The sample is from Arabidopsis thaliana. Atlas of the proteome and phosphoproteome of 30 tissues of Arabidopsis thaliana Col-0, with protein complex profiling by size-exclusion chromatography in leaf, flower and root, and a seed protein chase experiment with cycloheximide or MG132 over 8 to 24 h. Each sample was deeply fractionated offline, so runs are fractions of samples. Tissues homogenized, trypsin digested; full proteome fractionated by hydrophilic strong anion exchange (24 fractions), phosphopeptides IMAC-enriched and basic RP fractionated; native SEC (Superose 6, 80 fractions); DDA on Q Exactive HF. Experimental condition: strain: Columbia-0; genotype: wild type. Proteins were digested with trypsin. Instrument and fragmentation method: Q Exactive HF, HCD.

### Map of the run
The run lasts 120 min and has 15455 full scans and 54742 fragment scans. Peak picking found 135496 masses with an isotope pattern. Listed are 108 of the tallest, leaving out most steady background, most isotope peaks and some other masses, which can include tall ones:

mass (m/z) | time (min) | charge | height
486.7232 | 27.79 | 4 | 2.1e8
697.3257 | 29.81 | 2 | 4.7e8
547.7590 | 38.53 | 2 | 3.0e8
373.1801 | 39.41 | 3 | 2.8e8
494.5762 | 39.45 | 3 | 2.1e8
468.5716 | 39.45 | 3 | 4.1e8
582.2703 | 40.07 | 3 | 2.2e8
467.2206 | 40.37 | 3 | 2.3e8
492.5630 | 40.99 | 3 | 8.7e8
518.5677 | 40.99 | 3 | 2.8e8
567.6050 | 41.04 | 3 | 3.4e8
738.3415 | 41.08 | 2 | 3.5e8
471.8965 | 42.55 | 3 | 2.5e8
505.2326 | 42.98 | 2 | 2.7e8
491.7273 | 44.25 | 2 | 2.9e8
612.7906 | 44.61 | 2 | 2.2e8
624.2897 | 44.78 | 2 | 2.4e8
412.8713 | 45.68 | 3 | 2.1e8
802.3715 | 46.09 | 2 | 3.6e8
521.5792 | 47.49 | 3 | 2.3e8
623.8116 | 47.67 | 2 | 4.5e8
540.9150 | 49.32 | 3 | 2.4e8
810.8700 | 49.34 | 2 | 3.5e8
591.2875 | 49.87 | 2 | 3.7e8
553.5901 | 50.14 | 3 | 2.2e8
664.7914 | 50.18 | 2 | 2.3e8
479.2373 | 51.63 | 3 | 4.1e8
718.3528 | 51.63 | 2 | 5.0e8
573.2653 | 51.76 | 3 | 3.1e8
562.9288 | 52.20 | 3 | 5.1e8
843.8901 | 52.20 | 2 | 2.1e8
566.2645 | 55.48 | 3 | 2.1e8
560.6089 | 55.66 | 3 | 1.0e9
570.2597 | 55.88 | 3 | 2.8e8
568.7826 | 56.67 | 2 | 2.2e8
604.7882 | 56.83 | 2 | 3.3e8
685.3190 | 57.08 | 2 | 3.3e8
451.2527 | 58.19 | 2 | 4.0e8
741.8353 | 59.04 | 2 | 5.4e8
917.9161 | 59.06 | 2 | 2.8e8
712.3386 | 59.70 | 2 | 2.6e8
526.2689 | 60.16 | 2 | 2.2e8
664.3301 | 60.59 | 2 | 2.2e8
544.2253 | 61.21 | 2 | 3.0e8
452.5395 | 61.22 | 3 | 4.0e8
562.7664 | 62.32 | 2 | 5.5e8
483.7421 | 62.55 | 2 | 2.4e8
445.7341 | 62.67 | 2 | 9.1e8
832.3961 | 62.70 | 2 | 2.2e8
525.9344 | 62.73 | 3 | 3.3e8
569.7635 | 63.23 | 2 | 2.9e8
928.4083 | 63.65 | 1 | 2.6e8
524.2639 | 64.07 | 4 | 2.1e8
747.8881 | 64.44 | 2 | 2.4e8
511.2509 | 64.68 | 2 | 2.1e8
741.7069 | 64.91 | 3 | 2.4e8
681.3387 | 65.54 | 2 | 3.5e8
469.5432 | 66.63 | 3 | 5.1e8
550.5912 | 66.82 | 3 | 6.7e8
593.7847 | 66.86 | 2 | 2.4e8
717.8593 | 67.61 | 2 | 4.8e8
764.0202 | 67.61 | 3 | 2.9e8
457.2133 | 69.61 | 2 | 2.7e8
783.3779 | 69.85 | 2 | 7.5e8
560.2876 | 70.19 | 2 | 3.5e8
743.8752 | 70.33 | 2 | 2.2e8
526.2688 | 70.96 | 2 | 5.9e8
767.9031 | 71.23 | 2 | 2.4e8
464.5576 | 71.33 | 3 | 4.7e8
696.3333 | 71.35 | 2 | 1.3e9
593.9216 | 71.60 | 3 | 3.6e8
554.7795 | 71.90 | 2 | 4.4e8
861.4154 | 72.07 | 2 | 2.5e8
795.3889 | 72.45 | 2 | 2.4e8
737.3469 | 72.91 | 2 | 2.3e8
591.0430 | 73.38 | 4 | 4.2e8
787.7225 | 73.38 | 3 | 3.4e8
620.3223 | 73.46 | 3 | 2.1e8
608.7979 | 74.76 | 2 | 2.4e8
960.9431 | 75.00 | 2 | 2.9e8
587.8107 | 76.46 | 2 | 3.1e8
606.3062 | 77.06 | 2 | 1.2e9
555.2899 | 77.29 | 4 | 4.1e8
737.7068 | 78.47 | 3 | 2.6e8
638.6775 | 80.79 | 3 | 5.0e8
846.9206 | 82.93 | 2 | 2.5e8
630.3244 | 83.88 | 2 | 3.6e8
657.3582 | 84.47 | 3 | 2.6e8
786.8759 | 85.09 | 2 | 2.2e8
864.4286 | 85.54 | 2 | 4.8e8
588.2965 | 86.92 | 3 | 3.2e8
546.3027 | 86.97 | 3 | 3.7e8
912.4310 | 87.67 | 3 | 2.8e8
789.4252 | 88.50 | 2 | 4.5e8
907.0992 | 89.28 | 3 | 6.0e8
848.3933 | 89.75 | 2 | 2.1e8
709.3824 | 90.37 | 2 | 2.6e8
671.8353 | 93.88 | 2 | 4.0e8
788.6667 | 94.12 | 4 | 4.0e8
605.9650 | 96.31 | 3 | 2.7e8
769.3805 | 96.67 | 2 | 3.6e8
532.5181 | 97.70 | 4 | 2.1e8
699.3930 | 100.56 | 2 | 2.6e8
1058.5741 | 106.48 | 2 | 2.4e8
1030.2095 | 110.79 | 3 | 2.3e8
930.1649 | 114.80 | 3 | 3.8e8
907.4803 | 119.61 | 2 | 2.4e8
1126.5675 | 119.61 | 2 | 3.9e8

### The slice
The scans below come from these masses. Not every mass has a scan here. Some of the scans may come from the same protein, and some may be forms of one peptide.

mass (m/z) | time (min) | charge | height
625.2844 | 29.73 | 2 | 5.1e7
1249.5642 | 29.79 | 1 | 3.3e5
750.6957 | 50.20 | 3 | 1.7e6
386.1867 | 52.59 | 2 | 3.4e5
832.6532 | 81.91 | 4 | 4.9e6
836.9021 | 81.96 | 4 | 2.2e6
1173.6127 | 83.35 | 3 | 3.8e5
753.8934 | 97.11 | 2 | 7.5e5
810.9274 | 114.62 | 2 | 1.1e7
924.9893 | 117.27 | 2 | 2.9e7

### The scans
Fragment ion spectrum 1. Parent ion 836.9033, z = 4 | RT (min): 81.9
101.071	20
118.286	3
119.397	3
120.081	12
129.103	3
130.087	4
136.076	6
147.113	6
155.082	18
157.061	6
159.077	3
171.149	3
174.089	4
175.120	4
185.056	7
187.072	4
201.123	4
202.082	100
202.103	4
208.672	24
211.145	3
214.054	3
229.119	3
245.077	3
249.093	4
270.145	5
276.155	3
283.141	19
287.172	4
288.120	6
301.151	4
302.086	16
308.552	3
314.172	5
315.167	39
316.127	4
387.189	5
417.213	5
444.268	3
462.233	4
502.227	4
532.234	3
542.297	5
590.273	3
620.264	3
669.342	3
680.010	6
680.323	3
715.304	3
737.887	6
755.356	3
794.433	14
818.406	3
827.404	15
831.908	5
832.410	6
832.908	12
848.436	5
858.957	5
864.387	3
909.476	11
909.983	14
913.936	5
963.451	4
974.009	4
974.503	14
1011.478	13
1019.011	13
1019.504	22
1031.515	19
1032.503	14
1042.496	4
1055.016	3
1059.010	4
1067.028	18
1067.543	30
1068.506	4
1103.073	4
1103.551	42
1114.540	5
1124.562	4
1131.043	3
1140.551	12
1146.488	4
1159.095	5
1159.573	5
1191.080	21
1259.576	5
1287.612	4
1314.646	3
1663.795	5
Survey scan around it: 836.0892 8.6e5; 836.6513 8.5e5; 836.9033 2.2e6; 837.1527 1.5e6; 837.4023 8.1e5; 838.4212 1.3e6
Proposed sequence: SNIFSNSNVTM(+15.99)ADETEINLSEEEKQKLEK at M+1
Estimated confidence: 0.99
From: Translocase of chloroplast 159, chloroplastic (TOC159, O81283)
Matched peaks: 202.082: b2, 315.167: b3, 1191.080: y20^2, 101.071: Q immonium, 1031.515: y17^2, 283.141: int SNV-H2O, 1067.028: y18^2, 827.404: y21^3, 974.503: y16^2+i, 794.433: y13^2, 909.983: y15^2+i, 1140.551: y19^2, 120.081: F immonium, 909.476: y15^2, 185.056: b2-NH3, 147.113: y1, 737.887: y12^2, 858.957: y14^2, 387.189: int EEK, 201.123: int VT, 974.009: y16^2, 130.087: y1-NH3, 187.072: int AD, 249.093: int TM(+15.99), 462.233: b4, 174.089: a2, 287.172: a3, 316.127: int NSN, 301.151: int SNV, 963.451: b9, 532.234: b5-NH3, 864.387: b8, 129.103: y1-H2O, 276.155: y2, 159.077: int AD-CO, 245.077: int DE

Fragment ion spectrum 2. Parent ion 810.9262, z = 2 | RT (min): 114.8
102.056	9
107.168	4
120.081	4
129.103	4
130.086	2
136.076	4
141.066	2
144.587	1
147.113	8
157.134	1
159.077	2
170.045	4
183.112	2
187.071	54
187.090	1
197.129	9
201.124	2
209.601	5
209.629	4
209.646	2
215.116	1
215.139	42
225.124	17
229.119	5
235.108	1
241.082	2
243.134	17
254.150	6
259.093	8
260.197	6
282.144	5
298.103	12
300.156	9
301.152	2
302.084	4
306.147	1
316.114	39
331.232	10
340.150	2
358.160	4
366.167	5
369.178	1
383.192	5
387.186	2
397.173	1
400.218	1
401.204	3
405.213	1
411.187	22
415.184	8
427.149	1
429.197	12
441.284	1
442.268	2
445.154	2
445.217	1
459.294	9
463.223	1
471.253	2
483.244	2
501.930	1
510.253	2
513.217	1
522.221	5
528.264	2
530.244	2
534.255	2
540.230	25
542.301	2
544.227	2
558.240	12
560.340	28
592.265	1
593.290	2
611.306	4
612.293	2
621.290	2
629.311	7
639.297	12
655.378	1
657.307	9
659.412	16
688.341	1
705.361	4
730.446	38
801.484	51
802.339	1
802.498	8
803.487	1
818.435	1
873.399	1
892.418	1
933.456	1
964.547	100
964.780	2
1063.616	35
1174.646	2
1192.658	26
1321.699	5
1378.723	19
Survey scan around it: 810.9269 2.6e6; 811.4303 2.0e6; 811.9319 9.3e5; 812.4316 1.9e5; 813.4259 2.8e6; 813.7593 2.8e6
Proposed sequence: ELGEEVYAAVTQALK
Estimated confidence: 0.99
From: Factor of DNA methylation 4 (FDM4, Q9LMH6)
Matched peaks: 964.547: y9, 187.071: int GE, 801.484: y8, 215.139: a2, 316.114: int GEE, 730.446: y7, 1063.616: y10, 560.340: y5, 1192.658: y11, 540.230: b5-H2O, 411.187: b4-H2O, 1378.723: y13, 243.134: b2, 225.124: b2-H2O, 659.412: y6, 429.197: b4, 558.240: b5, 298.103: int GEE-H2O, 639.297: b6-H2O, 331.232: y3, 300.156: b3, 459.294: y4, 102.056: a1, 657.307: b6, 415.184: int GEEV, 259.093: int EE, 147.113: y1, 629.311: a6, 260.197: y2, 282.144: b3-H2O, 1321.699: y12, 229.119: int EV, 136.076: Y immonium, 358.160: int EEV, 129.103: y1-H2O, 401.204: a4, 301.152: int TQA, 201.124: int VT, 442.268: y4-NH3, 340.150: int EEV-H2O, 530.244: a5, 130.086: y1-NH3, 159.077: int GE-CO, 1174.646: y11-H2O, 241.082: int EE-H2O, 183.112: int VT-H2O, 873.399: b8-H2O, 306.147: int YAA, 400.218: int AVTQ, 441.284: y4-H2O, 405.213: int VYAA, 235.108: int YA

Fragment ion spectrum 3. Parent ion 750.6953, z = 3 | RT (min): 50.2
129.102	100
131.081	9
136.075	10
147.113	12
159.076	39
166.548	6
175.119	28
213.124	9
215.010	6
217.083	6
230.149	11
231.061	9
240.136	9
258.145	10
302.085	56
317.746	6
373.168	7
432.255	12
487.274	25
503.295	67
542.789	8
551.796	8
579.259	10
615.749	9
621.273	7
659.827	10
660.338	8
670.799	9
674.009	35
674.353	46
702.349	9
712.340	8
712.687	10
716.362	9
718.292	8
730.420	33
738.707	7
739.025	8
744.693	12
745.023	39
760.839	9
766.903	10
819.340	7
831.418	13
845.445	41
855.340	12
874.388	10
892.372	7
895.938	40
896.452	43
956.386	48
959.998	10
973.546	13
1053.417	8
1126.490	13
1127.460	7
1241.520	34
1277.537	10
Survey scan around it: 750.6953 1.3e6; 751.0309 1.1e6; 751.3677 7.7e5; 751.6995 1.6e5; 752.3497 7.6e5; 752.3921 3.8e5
Proposed sequence: DDTKEETLSEEKDNIATGVR
Estimated confidence: 0.99
From: At2g44430 (At2g44430, O64877)
Matched peaks: 503.295: y5, 845.445: y8, 895.938: y16^2, 745.023: p-NH3^3, 674.009: y18^3, 730.420: y7, 175.119: y1, 487.274: y9^2, 831.418: y15^2, 973.546: y9, 432.255: y4, 744.693: p-H2O^3, 230.149: int TK, 1277.537: b11, 874.388: b15^2, 766.903: y14^2, 959.998: y17^2, 659.827: y12^2, 716.362: y13^2, 231.061: b2, 760.839: b13^2, 551.796: y10^2, 542.789: y10-H2O^2, 718.292: b6, 819.340: b7, 217.083: int DT
Further peaks fit a co-eluting peptide: SAVDGLTEM(+15.99)SESEK (2+), giving 147.113: y1, 159.076: b2, 258.145: b3, 373.168: b4, 579.259: y5, 855.340: y7, 956.386: y8, 1126.490: y10, 1241.520: y11

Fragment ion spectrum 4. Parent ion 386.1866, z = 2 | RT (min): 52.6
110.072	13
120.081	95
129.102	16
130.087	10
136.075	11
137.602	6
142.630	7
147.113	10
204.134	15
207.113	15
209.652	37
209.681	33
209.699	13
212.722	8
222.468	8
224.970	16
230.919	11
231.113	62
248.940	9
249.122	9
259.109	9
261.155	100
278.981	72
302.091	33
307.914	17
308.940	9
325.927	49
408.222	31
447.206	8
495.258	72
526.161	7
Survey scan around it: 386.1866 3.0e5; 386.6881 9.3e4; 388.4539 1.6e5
Proposed sequence: EFSFGGK
Estimated confidence: 0.99
From: Translocase of chloroplast 159, chloroplastic (TOC159, O81283)
Matched peaks: 261.155: y3, 120.081: F immonium, 495.258: y5, 408.222: y4, 129.102: y1-H2O, 204.134: y2, 147.113: y1, 130.087: y1-NH3, 249.122: a2, 259.109: b2-H2O

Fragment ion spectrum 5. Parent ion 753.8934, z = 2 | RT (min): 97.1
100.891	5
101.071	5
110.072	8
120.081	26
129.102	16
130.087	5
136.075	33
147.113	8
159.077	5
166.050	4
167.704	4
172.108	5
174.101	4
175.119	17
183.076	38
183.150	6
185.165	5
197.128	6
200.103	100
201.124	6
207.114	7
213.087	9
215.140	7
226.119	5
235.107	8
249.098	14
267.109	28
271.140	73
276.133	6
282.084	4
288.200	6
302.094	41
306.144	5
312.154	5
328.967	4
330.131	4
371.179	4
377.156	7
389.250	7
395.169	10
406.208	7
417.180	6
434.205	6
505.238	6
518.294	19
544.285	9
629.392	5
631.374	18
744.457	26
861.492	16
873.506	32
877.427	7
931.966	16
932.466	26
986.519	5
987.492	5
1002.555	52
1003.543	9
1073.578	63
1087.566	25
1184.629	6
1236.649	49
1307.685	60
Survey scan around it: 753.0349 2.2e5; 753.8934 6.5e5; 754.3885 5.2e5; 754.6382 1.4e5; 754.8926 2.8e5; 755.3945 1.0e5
Proposed sequence: AQAYAEELIETLR
Estimated confidence: 0.99
From: Mitochondrial import inner membrane translocase subunit TIM13 (TIM13, Q9XH48)
Matched peaks: 200.103: b2, 271.140: b3, 1073.578: y9, 1307.685: y11, 1002.555: y8, 1236.649: y10, 183.076: b2-NH3, 136.075: Y immonium, 873.506: y7, 744.457: y6, 518.294: y4, 631.374: y5, 175.119: y1, 235.107: int AY, 215.140: int TL, 389.250: y3, 406.208: a4, 207.114: int AY-CO, 505.238: b5, 434.205: b4, 288.200: y2, 197.128: int TL-H2O, 417.180: b4-NH3, 101.071: Q immonium, 306.144: int AYA, 172.108: a2, 330.131: int AEE

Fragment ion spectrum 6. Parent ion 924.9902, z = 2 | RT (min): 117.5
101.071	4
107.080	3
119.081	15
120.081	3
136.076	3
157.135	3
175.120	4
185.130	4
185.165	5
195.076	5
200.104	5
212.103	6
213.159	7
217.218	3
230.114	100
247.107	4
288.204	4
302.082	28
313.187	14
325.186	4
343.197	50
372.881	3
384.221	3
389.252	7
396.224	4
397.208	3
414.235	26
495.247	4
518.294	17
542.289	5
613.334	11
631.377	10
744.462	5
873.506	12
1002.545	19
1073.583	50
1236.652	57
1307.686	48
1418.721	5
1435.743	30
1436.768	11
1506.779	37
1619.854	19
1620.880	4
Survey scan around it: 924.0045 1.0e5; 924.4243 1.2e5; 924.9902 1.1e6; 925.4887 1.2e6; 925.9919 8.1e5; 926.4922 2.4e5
Compared with scan 5, this peptide measures about 342.19 Da heavier. The peaks in common include that scan's y4, y5, y6, y7, y8, y9, y10 and y11. Moved by the same mass: that scan's b2 to 542.289 (b5 here), b3 to 613.334 (b6 here).
Proposed sequence: TQLAQAYAEELIETLR
Estimated confidence: 0.99
From: Mitochondrial import inner membrane translocase subunit TIM13 (TIM13, Q9XH48)
Matched peaks: 230.114: b2, 1236.652: y10, 343.197: b3, 1073.583: y9, 1307.686: y11, 1506.779: y13, 1435.743: y12, 414.235: b4, 1002.545: y8, 1619.854: y14, 518.294: y4, 313.187: int QLA, 873.506: y7, 613.334: b6, 631.377: y5, 389.252: y3, 212.103: b2-H2O, 200.104: int AQ, 744.462: y6, 1418.721: y12-NH3, 542.289: b5, 175.120: y1, 185.130: int LA, 101.071: Q immonium, 325.186: b3-H2O, 288.204: y2, 396.224: b4-H2O, 136.076: Y immonium, 384.221: int LAQA, 397.208: b4-NH3, 157.135: int LA-CO

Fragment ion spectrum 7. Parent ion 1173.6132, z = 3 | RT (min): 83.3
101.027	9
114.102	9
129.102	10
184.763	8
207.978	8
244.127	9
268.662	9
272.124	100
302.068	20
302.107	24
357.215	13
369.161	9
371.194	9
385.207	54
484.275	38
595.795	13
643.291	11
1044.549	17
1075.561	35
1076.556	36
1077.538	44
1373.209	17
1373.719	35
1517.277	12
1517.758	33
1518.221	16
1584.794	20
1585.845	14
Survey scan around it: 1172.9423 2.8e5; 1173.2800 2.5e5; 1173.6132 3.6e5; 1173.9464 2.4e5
Proposed sequence: GDVIVNSSPVESVHVDVAKPGVVVVGDAEGSEELK at M+2
Estimated confidence: 0.50
Close rivals: GDVIVN(+0.98)SSPVESVHVDVAKPGVVVVGDAEGSEELK at M+1, 0.05
From: Translocase of chloroplast 159, chloroplastic (TOC159, O81283), if the peptide is right
Matched peaks (best match): 272.124: b3, 385.207: b4, 484.275: b5, 1373.719: y27^2+i, 1584.794: y16, 1373.209: y27^2, 357.215: a4, 1517.277: y30^2, 129.102: y1-H2O, 244.127: a3, 371.194: int SSPV

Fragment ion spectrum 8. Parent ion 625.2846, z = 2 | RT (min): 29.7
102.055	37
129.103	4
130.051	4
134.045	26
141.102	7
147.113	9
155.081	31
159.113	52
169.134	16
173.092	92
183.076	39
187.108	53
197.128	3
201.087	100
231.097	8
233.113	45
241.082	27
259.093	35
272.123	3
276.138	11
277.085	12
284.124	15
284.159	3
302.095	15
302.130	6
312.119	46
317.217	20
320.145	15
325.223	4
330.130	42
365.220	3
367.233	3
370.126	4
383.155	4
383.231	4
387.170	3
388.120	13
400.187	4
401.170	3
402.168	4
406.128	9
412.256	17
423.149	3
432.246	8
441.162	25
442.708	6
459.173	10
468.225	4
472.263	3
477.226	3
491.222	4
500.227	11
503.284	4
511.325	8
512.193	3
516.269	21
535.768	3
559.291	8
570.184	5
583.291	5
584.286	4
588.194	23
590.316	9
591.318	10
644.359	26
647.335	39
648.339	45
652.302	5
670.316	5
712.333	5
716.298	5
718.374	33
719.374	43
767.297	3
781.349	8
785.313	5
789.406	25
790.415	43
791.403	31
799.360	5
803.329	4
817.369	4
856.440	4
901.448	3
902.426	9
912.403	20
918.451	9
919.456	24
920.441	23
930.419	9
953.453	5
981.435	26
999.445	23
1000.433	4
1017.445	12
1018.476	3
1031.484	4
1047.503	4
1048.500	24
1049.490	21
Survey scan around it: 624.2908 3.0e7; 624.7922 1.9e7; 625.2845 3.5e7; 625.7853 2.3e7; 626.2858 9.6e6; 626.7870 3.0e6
Proposed sequence: EAEEM(+15.99)KPVSVD
Estimated confidence: 0.99
From: Bifunctional L-3-cyanoalanine synthase/cysteine synthase C1, mitochondrial (CYSC1, Q9S757)
Matched peaks: 201.087: b2, 173.092: a2, 187.108: int VS, 159.113: int VS-CO, 312.119: b3-H2O, 233.113: y2, 330.130: b3, 183.076: b2-H2O, 102.055: a1, 259.093: int EE, 791.403: y7, 241.082: int EE-H2O, 644.359: y6, 134.045: y1, 441.162: b4-H2O, 920.441: y8, 588.194: b5-H2O, 999.445: b9-H2O, 1049.490: y9, 516.269: y5, 912.403: b8-H2O, 412.256: int KPVS, 169.134: int PV-CO, 320.145: y3, 388.120: int EEM(+15.99)-H2O, 277.085: int EM(+15.99), 1017.445: b9, 500.227: b9-H2O^2, 276.138: int M(+15.99)K, 459.173: b4, 406.128: int EEM(+15.99), 930.419: b8, 902.426: y8-H2O, 231.097: int EE-CO, 302.130: a3, 716.298: b6-H2O, 953.453: b9-CH4SO, 856.440: y8-CH4SO, 1031.484: y9-H2O, 1000.433: b9-NH3, 383.231: int PVSV, 325.223: int KPV, 197.128: int PV, 284.159: int PVS

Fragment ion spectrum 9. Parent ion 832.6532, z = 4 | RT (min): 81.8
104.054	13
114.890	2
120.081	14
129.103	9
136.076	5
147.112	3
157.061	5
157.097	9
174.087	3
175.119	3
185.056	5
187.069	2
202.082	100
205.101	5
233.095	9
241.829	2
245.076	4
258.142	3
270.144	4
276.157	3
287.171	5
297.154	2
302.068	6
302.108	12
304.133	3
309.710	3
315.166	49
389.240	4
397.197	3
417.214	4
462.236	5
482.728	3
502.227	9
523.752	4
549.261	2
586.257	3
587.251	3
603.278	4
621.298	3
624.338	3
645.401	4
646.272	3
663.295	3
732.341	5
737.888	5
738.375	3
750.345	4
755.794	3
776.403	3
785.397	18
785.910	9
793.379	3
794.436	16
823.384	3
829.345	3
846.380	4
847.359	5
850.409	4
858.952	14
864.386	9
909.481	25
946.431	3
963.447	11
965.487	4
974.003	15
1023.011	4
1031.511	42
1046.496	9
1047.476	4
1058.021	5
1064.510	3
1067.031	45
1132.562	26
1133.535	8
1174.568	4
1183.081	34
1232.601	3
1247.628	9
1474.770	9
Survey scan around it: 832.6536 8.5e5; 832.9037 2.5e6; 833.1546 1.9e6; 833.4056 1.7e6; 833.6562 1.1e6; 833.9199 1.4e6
Proposed sequence: SNIFSNSNVTMADETEINLSEEEKQKLEK
Estimated confidence: 0.99
From: Translocase of chloroplast 159, chloroplastic (TOC159, O81283)
Matched peaks: 202.082: b2, 315.166: b3, 1067.031: y18^2, 1031.511: y17^2, 1183.081: y20^2, 1132.562: y19^2, 909.481: y15^2, 794.436: y13^2, 974.003: y16^2, 120.081: F immonium, 858.952: y14^2, 104.054: M immonium, 963.447: b9, 785.910: y13-NH3^2, 864.386: b8, 1046.496: b10-H2O, 233.095: int TM, 1247.628: y10, 1474.770: y12, 129.103: y1-H2O, 737.888: y12^2, 1058.021: y18-H2O^2, 462.236: b4, 847.359: b8-NH3, 287.171: a3, 185.056: b2-NH3, 205.101: int TM-CO, 732.341: b7-H2O, 750.345: b7, 965.487: y16-NH3^2, 389.240: y3, 1174.568: y20-NH3^2, 1047.476: b10-NH3, 645.401: y5, 846.380: b8-H2O, 1023.011: y17-NH3^2, 245.076: int DE, 258.142: y2-H2O, 276.157: y2, 1232.601: y21^2, 147.112: y1, 1064.510: b10, 624.338: y10^2, 174.087: a2, 946.431: b9-NH3, 304.133: int TMA, 646.272: b6-NH3, 297.154: b3-H2O, 549.261: b5

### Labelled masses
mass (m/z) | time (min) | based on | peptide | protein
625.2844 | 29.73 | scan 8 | EAEEM(+15.99)KPVSVD | CYSC1
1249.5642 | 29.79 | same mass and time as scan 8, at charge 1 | EAEEM(+15.99)KPVSVD | CYSC1
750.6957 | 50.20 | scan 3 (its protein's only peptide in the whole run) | DDTKEETLSEEKDNIATGVR | At2g44430 (O64877) (rests on one peptide)
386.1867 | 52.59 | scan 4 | EFSFGGK | TOC159
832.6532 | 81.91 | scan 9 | SNIFSNSNVTMADETEINLSEEEKQKLEK | TOC159
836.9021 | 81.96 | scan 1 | SNIFSNSNVTM(+15.99)ADETEINLSEEEKQKLEK at M+1 | TOC159
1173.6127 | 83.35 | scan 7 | GDVIVNSSPVESVHVDVAKPGVVVVGDAEGSEELK at M+2 (uncertain) | TOC159, if the peptide is right
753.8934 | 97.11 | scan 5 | AQAYAEELIETLR | TIM13
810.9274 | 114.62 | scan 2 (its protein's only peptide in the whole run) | ELGEEVYAAVTQALK | FDM4 (rests on one peptide)
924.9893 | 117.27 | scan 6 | TQLAQAYAEELIETLR | TIM13

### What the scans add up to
- Scans 1, 4 and 9: 2 peptides of Translocase of chloroplast 159, chloroplastic (TOC159, O81283). These scans cover residues 607-613 and 761-789 of its 1503 residues. Scan 7 may belong here too.
- Scans 5 and 6: 2 peptides of Mitochondrial import inner membrane translocase subunit TIM13 (TIM13, Q9XH48). These scans cover residues 27-42 of its 87 residues.